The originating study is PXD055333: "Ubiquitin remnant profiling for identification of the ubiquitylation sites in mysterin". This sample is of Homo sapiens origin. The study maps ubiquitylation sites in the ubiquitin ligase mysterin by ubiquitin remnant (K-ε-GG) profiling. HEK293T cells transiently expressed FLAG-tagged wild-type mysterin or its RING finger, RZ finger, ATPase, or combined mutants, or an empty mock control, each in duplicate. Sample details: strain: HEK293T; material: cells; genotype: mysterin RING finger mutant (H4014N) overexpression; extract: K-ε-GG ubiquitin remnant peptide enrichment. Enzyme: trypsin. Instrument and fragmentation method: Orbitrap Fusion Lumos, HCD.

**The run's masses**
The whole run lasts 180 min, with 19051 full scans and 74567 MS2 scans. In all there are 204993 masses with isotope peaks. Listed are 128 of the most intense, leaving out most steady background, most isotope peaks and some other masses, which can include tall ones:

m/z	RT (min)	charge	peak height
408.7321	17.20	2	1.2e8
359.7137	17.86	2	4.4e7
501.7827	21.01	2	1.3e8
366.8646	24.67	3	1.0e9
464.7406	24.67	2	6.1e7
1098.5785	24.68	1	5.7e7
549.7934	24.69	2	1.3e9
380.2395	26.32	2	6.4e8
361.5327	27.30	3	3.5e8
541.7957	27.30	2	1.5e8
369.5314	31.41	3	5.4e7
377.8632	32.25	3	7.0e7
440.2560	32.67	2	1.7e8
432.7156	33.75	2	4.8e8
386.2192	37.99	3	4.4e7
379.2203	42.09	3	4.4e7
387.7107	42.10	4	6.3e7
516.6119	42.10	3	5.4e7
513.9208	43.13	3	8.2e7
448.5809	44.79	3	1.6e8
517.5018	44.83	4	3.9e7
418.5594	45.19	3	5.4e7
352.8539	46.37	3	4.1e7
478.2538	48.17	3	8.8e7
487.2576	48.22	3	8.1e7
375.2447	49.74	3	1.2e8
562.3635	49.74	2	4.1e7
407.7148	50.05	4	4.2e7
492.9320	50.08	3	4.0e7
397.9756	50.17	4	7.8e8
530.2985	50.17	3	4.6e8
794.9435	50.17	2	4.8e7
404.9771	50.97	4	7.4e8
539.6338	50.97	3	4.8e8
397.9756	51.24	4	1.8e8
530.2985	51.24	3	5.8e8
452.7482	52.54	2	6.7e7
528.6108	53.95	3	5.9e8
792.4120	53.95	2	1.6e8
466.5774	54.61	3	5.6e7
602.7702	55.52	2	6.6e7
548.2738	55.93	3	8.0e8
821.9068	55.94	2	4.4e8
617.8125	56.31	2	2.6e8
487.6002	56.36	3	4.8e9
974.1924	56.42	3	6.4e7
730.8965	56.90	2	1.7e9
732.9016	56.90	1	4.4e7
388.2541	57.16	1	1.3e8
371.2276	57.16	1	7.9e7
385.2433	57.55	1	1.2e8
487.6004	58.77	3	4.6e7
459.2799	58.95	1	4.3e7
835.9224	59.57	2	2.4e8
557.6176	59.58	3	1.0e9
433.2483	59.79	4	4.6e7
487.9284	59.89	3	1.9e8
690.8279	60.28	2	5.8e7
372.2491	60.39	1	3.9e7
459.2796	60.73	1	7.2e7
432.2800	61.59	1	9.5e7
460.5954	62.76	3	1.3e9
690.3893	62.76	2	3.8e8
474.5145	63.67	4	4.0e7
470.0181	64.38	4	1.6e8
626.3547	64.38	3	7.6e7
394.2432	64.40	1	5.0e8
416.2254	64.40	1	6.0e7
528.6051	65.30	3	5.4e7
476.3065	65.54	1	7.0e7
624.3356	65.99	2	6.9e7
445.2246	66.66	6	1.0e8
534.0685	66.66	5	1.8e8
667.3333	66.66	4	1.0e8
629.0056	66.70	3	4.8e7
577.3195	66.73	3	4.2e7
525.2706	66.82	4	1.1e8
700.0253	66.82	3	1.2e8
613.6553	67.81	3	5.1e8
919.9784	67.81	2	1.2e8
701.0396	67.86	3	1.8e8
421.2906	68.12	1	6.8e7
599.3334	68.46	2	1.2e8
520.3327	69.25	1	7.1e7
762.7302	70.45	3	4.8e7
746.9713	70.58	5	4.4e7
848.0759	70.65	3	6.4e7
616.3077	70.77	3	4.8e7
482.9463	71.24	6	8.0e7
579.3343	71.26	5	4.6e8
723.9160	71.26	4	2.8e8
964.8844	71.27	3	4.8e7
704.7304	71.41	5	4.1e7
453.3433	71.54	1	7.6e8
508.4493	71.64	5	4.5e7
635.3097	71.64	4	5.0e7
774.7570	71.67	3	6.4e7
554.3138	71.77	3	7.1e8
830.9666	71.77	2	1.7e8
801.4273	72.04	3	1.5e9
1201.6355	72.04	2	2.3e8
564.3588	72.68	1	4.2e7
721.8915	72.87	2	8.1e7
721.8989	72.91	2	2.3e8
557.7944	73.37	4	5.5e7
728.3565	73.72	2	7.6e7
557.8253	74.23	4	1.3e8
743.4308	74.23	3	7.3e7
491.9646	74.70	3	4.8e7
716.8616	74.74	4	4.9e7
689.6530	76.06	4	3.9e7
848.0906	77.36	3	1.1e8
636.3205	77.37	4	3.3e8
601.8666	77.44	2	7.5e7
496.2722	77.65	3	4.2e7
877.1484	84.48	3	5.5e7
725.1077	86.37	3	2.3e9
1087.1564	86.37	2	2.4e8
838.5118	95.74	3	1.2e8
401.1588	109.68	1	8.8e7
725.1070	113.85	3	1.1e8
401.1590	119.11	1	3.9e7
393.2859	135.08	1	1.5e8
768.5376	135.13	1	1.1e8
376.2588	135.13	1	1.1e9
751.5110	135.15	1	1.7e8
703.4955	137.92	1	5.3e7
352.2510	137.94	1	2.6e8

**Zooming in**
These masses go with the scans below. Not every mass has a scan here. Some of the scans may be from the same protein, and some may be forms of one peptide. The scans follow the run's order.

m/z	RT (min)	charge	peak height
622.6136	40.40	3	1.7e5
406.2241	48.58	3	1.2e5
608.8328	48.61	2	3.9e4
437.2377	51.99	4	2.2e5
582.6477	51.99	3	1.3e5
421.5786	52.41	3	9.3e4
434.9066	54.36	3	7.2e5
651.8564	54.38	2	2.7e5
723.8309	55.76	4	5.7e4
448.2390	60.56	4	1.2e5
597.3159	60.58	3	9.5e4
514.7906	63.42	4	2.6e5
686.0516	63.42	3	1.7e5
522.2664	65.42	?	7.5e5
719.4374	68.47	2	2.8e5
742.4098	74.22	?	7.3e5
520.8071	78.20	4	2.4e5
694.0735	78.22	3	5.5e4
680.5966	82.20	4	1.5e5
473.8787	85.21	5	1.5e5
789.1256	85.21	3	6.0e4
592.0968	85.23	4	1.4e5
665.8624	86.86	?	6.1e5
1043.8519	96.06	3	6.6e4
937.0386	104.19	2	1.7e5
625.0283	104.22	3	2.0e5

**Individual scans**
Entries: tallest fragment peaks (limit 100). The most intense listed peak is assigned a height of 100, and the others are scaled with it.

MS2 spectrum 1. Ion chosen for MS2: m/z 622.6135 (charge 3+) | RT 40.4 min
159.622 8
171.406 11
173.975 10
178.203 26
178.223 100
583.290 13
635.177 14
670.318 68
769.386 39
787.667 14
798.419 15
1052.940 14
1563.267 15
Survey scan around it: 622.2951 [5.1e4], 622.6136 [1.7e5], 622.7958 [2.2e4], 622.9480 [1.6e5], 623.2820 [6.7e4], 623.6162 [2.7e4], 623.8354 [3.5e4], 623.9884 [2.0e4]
Peptide matches:
- HTENEEDK(+114.04)VSSSSFR: toss-up, 60%
- something else: toss-up, 40%
Protein: Bifunctional coenzyme A synthase (COASY, Q13057), if the peptide is right
Explained peaks:
| m/z | ion |
|---|---|
| 583.29 | y5 |
| 670.32 | y6 |
| 769.39 | y7 |

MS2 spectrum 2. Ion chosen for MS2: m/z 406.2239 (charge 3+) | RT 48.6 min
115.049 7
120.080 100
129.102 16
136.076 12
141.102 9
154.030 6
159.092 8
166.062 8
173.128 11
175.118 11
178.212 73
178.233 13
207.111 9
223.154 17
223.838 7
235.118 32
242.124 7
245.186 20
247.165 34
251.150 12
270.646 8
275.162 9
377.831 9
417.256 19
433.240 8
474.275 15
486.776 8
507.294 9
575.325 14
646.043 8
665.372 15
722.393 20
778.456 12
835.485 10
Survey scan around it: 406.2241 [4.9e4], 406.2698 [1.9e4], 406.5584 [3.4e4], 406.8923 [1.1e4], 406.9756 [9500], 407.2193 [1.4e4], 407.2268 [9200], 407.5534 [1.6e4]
Peptide matches:
- FPHLFTGK(+114.04)R: near certain, 99%
Protein: Vacuolar protein sorting-associated protein 4A (VPS4A, Q9UN37) (or a close relative)
Explained peaks:
| m/z | ion |
|---|---|
| 120.08 | immonium F |
| 175.12 | y1 |
| 417.26 | y2 |
| 474.28 | y3 |
| 486.78 | y7++ |
| 575.33 | y4 |
| 722.39 | y5 |
| 835.49 | y6 |

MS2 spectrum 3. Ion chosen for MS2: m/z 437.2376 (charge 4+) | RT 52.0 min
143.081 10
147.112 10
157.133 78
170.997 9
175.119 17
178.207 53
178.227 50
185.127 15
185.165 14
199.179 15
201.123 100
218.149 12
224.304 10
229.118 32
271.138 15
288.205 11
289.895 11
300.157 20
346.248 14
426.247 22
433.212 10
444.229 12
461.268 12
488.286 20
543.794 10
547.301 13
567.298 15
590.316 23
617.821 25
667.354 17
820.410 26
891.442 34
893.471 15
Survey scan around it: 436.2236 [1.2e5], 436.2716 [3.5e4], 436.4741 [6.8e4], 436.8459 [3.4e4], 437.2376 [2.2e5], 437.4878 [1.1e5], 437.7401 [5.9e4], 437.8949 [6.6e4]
Peptide matches:
- AIDLVTK(+114.04)ATEEDKAK: near certain, 99%
Protein: Vacuolar protein sorting-associated protein 4A (VPS4A, Q9UN37)
Explained peaks:
| m/z | ion |
|---|---|
| 147.11 | y1 |
| 157.13 | a2 |
| 185.13 | b2 |
| 201.12 | y2-NH3 |
| 218.15 | y2 |
| 229.12 | ID internal |
| 300.16 | b3 |
| 346.25 | y3 |
| 461.27 | y4 |
| 567.30 | y9++ |
| 590.32 | y5 |
| 617.82 | y10++ |
| 667.35 | y11++ |
| 820.41 | y7 |
| 891.44 | y8 |

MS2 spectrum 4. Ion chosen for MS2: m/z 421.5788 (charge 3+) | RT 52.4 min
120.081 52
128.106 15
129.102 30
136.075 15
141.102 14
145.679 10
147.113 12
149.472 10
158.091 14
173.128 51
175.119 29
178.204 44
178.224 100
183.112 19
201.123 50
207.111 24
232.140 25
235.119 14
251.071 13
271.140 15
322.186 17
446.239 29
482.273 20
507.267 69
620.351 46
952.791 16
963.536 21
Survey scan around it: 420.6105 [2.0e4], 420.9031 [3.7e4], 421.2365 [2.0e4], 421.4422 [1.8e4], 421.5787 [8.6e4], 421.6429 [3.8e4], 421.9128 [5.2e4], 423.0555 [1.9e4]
Peptide matches:
- VTVTK(+114.04)LGQFR: near certain, 99%
Protein: DNA repair protein XRCC1 (XRCC1, P18887)
Explained peaks:
| m/z | ion |
|---|---|
| 120.08 | immonium F |
| 158.09 | y1-NH3 |
| 173.13 | a2 |
| 175.12 | y1 |
| 183.11 | b2-H2O |
| 201.12 | b2 |
| 322.19 | y2 |
| 446.24 | LGQF internal |
| 482.27 | y7++ |
| 507.27 | y4 |
| 620.35 | y5 |
| 963.54 | y7 |

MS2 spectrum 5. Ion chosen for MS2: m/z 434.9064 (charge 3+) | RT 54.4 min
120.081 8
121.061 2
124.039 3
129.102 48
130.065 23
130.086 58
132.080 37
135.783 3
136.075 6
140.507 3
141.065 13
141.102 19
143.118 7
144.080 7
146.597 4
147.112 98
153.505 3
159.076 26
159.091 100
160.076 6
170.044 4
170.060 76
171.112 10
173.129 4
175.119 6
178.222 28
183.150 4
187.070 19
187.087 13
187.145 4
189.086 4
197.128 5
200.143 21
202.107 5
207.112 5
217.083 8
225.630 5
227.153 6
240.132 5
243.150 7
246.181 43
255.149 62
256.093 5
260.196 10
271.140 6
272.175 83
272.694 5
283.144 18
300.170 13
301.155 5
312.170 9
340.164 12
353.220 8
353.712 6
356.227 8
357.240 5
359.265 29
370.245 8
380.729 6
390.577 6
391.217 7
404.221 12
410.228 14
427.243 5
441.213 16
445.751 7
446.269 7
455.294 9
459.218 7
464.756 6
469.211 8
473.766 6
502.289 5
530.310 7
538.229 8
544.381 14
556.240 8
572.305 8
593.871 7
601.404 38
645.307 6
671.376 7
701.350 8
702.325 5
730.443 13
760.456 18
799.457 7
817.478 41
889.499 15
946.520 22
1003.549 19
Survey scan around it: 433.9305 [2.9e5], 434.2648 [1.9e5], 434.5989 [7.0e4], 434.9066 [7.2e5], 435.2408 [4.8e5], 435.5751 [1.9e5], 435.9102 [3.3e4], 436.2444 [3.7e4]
Peptide matches:
- WLGESEK(+114.04)LVK: near certain, 99%
Protein: Vacuolar protein sorting-associated protein 4A (VPS4A, Q9UN37) (or a close relative)
Explained peaks:
| m/z | ion |
|---|---|
| 129.10 | y1-H2O |
| 130.09 | y1-NH3 |
| 143.12 | LG-CO internal |
| 147.11 | y1 |
| 159.08 | GE-CO internal |
| 159.09 | immonium W |
| 171.11 | LG internal |
| 187.07 | GE internal |
| 189.09 | ES-CO internal |
| 217.08 | ES internal |
| 246.18 | y2 |
| 272.18 | a2 |
| 300.17 | b2 |
| 356.23 | K(+114.04)L internal |
| 359.27 | y3 |
| 459.22 | SEK(+114.04) internal |
| 464.76 | y7-H2O++ |
| 473.77 | y7++ |
| 572.31 | SEK(+114.04)L internal |
| 601.40 | y4 |
| 730.44 | y5 |
| 799.46 | y6-H2O |
| 817.48 | y6 |
| 946.52 | y7 |
| 1003.55 | y8 |

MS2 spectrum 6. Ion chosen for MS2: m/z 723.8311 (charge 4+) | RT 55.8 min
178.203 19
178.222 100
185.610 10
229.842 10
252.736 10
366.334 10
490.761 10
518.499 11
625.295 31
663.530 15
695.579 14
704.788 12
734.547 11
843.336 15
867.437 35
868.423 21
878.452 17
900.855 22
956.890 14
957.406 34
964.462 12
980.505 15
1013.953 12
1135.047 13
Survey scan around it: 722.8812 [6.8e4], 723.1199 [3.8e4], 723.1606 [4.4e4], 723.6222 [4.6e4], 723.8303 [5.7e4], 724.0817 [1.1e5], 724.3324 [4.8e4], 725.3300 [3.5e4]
Peptide matches:
- HVVSC(+57.02)SSQDSTHC(+57.02)AENLLK(+114.04)ADTYR: toss-up, 60%
- something else: toss-up, 40%
Protein: DNA repair protein XRCC1 (XRCC1, P18887), if the peptide is right
Explained peaks:
| m/z | ion |
|---|---|
| 490.76 | y7++ |
| 625.30 | y5 |
| 843.34 | b15++ |
| 867.44 | y6 |
| 956.89 | b17++ |
| 980.51 | y7 |

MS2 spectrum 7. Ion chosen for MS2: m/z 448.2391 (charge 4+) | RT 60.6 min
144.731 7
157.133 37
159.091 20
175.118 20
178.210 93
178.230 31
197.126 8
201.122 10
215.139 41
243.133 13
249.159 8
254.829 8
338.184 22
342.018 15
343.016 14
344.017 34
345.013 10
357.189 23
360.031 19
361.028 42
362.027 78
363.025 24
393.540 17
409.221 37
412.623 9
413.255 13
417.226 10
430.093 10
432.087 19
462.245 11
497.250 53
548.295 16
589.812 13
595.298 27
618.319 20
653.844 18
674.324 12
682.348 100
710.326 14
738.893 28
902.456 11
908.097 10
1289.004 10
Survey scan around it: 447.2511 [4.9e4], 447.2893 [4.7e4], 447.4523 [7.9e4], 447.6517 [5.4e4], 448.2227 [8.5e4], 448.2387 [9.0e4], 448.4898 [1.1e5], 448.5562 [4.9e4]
Peptide matches:
- ALELGAK(+114.04)YRPDWTR: near certain, 99%
Protein: DNA repair protein XRCC1 (XRCC1, P18887)
Explained peaks:
| m/z | ion |
|---|---|
| 157.13 | a2 |
| 159.09 | immonium W |
| 175.12 | y1 |
| 417.23 | YRP internal |
| 462.25 | y3 |
| 497.25 | y7++ |
| 618.32 | y8++ |
| 653.84 | y9++ |
| 674.32 | y5 |
| 682.35 | y10++ |
| 738.89 | y11++ |

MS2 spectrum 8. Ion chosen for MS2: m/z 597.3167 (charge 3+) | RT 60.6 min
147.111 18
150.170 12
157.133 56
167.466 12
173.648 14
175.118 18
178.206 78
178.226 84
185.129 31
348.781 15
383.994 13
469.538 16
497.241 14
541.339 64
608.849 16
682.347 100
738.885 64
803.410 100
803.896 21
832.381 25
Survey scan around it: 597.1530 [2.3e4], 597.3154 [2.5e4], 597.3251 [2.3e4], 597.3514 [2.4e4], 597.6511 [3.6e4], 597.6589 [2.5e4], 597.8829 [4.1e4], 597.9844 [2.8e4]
Same neutral mass as scan 7, at another charge and at about the same time. Recurring here: that scan's y1, y7++, y10++ and y11++.
Peptide matches:
- ALELGAK(+114.04)YRPDWTR: very likely, 90%
Protein: DNA repair protein XRCC1 (XRCC1, P18887)
Explained peaks:
| m/z | ion |
|---|---|
| 157.13 | a2 |
| 175.12 | y1 |
| 185.13 | b2 |
| 497.24 | y7++ |
| 682.35 | y10++ |
| 738.89 | y11++ |
| 803.41 | y12++ |

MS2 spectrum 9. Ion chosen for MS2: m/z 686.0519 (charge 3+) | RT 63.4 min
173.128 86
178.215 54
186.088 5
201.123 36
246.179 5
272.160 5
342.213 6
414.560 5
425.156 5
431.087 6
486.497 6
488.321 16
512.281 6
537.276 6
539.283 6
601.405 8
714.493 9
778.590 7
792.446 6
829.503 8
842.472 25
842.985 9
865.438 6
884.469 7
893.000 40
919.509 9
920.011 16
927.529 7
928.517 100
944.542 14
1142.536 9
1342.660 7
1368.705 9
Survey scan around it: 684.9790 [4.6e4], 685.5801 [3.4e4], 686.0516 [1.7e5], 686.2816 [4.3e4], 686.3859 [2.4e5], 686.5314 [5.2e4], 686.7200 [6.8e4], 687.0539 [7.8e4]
Peptide matches:
- SLATTRPTVNADDLLK(+114.04)VK: near certain, 98%
Protein: Vacuolar protein sorting-associated protein 4A (VPS4A, Q9UN37)
Explained peaks:
| m/z | ion |
|---|---|
| 173.13 | a2 |
| 186.09 | NA internal |
| 201.12 | b2 |
| 246.18 | y2 |
| 272.16 | b3 |
| 342.21 | K(+114.04)V internal |
| 488.32 | y3 |
| 512.28 | b10-H2O++ |
| 601.41 | y4 |
| 714.49 | y5 |
| 829.50 | y6 |
| 842.47 | y14++ |
| 884.47 | y15-NH3++ |
| 893.00 | y15++ |
| 919.51 | y16-H2O++ |
| 920.01 | y16-NH3++ |
| 927.53 | b9 |
| 928.52 | y16++ |
| 944.54 | y7 |
| 1342.66 | b13 |

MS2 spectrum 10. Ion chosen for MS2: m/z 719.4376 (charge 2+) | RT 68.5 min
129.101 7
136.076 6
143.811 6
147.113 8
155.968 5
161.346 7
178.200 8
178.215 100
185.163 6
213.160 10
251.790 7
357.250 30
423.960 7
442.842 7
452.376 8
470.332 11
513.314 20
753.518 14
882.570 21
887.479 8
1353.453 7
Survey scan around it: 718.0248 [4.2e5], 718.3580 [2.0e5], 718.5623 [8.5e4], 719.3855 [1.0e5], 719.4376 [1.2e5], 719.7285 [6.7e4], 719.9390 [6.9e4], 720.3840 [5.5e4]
Peptide matches:
- EALK(+114.04)EAVILPIK: very likely, 90%
Protein: Vacuolar protein sorting-associated protein 4A (VPS4A, Q9UN37) (or a close relative)
Explained peaks:
| m/z | ion |
|---|---|
| 129.10 | y1-H2O |
| 147.11 | y1 |
| 357.25 | y3 |
| 470.33 | y4 |
| 753.52 | y7 |
| 882.57 | y8 |

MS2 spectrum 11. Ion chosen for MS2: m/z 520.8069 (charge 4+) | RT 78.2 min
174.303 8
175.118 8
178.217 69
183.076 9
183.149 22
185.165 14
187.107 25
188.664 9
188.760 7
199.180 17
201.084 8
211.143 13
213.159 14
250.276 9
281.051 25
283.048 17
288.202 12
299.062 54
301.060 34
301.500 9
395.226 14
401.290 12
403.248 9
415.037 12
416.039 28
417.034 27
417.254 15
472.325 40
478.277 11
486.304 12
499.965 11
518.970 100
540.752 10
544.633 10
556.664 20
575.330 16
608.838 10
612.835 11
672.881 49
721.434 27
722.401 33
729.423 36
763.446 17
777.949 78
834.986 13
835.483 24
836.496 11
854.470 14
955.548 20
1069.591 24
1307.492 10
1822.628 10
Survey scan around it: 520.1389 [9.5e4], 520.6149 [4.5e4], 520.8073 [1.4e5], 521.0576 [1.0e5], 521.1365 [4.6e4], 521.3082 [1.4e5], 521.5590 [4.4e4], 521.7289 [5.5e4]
Relative to scan 2, this peptide measures about 863.55 Da heavier. The peaks in common include scan 2's y1, y2, y4, y5 and y6.
Peptide matches:
- EAVILPIKFPHLFTGK(+114.04)R: near certain, 98%
Protein: Vacuolar protein sorting-associated protein 4A (VPS4A, Q9UN37) (or a close relative)
Explained peaks:
| m/z | ion |
|---|---|
| 175.12 | y1 |
| 183.08 | b2-H2O |
| 201.08 | b2 |
| 395.23 | b4-H2O |
| 417.25 | y2 |
| 518.97 | y12+++ |
| 556.66 | y13+++ |
| 575.33 | y4 |
| 608.84 | y9++ |
| 672.88 | y10++ |
| 722.40 | y5 |
| 729.42 | y11++ |
| 777.95 | y12++ |
| 835.48 | y6 |
| 1069.59 | y8 |

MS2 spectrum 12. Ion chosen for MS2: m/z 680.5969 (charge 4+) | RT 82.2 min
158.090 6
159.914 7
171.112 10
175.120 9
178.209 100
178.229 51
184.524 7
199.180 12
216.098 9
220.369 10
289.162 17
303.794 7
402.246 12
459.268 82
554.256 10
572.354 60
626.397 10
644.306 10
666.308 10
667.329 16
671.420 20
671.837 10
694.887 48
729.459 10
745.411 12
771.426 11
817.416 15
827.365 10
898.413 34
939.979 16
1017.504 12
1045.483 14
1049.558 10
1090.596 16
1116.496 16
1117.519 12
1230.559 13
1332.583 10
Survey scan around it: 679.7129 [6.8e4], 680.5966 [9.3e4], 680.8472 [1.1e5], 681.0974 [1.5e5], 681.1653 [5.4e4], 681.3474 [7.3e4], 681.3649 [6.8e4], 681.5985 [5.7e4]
Peptide matches:
- DSTHLIC(+57.02)AFANTPK(+114.04)YSQVLGLGGR: near certain, 99%
Protein: DNA repair protein XRCC1 (XRCC1, P18887)
Explained peaks:
| m/z | ion |
|---|---|
| 158.09 | y1-NH3 |
| 171.11 | LG internal |
| 175.12 | y1 |
| 216.10 | NT internal |
| 289.16 | y3 |
| 402.25 | y4 |
| 459.27 | y5 |
| 554.26 | b5 |
| 572.35 | y6 |
| 666.31 | b12++ |
| 671.42 | y7 |
| 694.89 | y12++ |
| 745.41 | y13++ |
| 817.42 | PK(+114.04)YSQV internal |
| 827.37 | b7 |
| 898.41 | b8 |
| 1045.48 | b9 |
| 1230.56 | b11 |

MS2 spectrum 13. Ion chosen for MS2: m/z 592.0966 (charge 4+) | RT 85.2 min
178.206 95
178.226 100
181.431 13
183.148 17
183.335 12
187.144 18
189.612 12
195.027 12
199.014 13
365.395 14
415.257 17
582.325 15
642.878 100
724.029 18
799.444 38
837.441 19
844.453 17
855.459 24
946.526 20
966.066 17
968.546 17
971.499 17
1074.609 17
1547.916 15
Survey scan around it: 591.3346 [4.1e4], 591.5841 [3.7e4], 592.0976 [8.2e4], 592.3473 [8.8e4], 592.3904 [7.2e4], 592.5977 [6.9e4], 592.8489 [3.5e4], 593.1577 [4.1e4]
Peptide matches:
- EALK(+114.04)EAVILPIKFPHLFTGK: very likely, 90%
Protein: Vacuolar protein sorting-associated protein 4A (VPS4A, Q9UN37) (or a close relative)
Explained peaks:
| m/z | ion |
|---|---|
| 642.88 | y11++ |
| 799.44 | y7 |
| 837.44 | b7-H2O |
| 855.46 | b7 |
| 946.53 | y8 |
| 968.55 | b8 |
| 1074.61 | y9 |

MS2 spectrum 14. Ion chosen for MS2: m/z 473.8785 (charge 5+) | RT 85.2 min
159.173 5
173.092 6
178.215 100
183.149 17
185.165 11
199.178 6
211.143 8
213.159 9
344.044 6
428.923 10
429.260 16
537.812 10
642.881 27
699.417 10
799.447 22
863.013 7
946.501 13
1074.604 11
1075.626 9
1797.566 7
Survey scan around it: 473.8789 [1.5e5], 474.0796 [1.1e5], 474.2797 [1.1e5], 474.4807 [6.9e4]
The same neutral mass as scan 13, at another charge and at about the same time. Recurring here: scan 13's y7, y9 and y11++.
Peptide matches:
- EALK(+114.04)EAVILPIKFPHLFTGK: very likely, 90%
Protein: Vacuolar protein sorting-associated protein 4A (VPS4A, Q9UN37) (or a close relative)
Explained peaks:
| m/z | ion |
|---|---|
| 173.09 | a2 |
| 428.92 | y11+++ |
| 537.81 | y9++ |
| 642.88 | y11++ |
| 699.42 | y12++ |
| 799.45 | y7 |
| 946.50 | y8 |
| 1074.60 | y9 |

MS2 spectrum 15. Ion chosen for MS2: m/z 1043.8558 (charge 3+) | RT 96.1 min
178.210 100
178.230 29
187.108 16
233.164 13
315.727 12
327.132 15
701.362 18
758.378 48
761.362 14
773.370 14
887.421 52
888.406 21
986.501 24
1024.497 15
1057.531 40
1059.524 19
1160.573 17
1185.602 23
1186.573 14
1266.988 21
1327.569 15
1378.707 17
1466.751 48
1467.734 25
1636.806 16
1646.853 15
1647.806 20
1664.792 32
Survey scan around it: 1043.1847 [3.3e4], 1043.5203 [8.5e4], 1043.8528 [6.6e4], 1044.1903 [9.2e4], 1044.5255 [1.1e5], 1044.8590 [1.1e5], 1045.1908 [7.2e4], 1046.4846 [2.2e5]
Peptide matches: none found
Some peaks fit a peptide that may have been co-isolated: DVVFNYLHATAFQGTPLAQAVEGPSENVR, charge 3, m/z 1044.19; its peaks: y6 701.36, y7 758.38, y8 887.42, y10 1057.53, b9 1059.52, b10 1160.57, y14 1466.75

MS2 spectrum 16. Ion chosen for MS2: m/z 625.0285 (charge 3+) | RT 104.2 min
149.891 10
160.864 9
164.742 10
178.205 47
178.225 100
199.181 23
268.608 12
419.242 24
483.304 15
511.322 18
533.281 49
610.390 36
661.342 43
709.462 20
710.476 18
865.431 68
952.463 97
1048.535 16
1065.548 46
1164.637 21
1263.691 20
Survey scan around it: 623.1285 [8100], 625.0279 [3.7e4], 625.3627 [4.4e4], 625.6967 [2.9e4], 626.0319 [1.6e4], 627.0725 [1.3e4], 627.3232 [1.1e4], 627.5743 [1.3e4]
Peptide matches:
- ILQGVVVVLSGFQNPFR: near certain, 99%
Protein: DNA repair protein XRCC1 (XRCC1, P18887)
Explained peaks:
| m/z | ion |
|---|---|
| 199.18 | a2 |
| 419.24 | y3 |
| 511.32 | b5 |
| 533.28 | y4 |
| 610.39 | b6 |
| 661.34 | y5 |
| 709.46 | b7 |
| 865.43 | y7 |
| 952.46 | y8 |
| 1048.54 | y9-NH3 |
| 1065.55 | y9 |
| 1164.64 | y10 |
| 1263.69 | y11 |

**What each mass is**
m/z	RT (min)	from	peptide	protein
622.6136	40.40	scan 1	HTENEEDK(+114.04)VSSSSFR (uncertain)	COASY, if the peptide is right
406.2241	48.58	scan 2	FPHLFTGK(+114.04)R	VPS4A (or a close relative)
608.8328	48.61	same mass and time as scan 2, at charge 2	FPHLFTGK(+114.04)R	VPS4A (or a close relative)
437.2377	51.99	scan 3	AIDLVTK(+114.04)ATEEDKAK	VPS4A
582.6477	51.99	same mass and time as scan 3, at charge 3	AIDLVTK(+114.04)ATEEDKAK	VPS4A
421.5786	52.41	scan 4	VTVTK(+114.04)LGQFR	XRCC1
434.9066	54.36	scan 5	WLGESEK(+114.04)LVK	VPS4A (or a close relative)
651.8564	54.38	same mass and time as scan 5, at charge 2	WLGESEK(+114.04)LVK	VPS4A (or a close relative)
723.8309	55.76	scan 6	HVVSC(+57.02)SSQDSTHC(+57.02)AENLLK(+114.04)ADTYR (uncertain)	XRCC1, if the peptide is right
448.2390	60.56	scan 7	ALELGAK(+114.04)YRPDWTR	XRCC1
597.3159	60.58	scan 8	ALELGAK(+114.04)YRPDWTR	XRCC1
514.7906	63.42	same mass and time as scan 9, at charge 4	SLATTRPTVNADDLLK(+114.04)VK	VPS4A
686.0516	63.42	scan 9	SLATTRPTVNADDLLK(+114.04)VK	VPS4A
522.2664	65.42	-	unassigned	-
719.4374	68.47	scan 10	EALK(+114.04)EAVILPIK	VPS4A (or a close relative)
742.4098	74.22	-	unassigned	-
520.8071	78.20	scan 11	EAVILPIKFPHLFTGK(+114.04)R	VPS4A (or a close relative)
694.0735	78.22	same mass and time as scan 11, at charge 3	EAVILPIKFPHLFTGK(+114.04)R	VPS4A (or a close relative)
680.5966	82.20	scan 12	DSTHLIC(+57.02)AFANTPK(+114.04)YSQVLGLGGR	XRCC1
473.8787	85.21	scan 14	EALK(+114.04)EAVILPIKFPHLFTGK	VPS4A (or a close relative)
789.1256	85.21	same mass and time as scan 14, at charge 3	EALK(+114.04)EAVILPIKFPHLFTGK	VPS4A (or a close relative)
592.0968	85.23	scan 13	EALK(+114.04)EAVILPIKFPHLFTGK	VPS4A (or a close relative)
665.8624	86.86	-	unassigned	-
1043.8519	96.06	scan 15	unassigned	-
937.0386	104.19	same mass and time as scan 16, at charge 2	ILQGVVVVLSGFQNPFR	XRCC1
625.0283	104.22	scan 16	ILQGVVVVLSGFQNPFR	XRCC1

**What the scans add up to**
- Scans 2, 3, 5, 9, 10, 11, 13 and 14: 7 peptides of Vacuolar protein sorting-associated protein 4A (VPS4A, Q9UN37). These scans cover residues 9-23, 137-157, 201-210 and 410-427 of its 437 residues. 5 of the peptides could also come from a close relative.
- Scans 4, 7, 8, 12 and 16: 4 peptides of DNA repair protein XRCC1 (XRCC1, P18887). These scans cover residues 165-174, 319-335 and 342-379 of its 633 residues. Scan 6 may belong here too.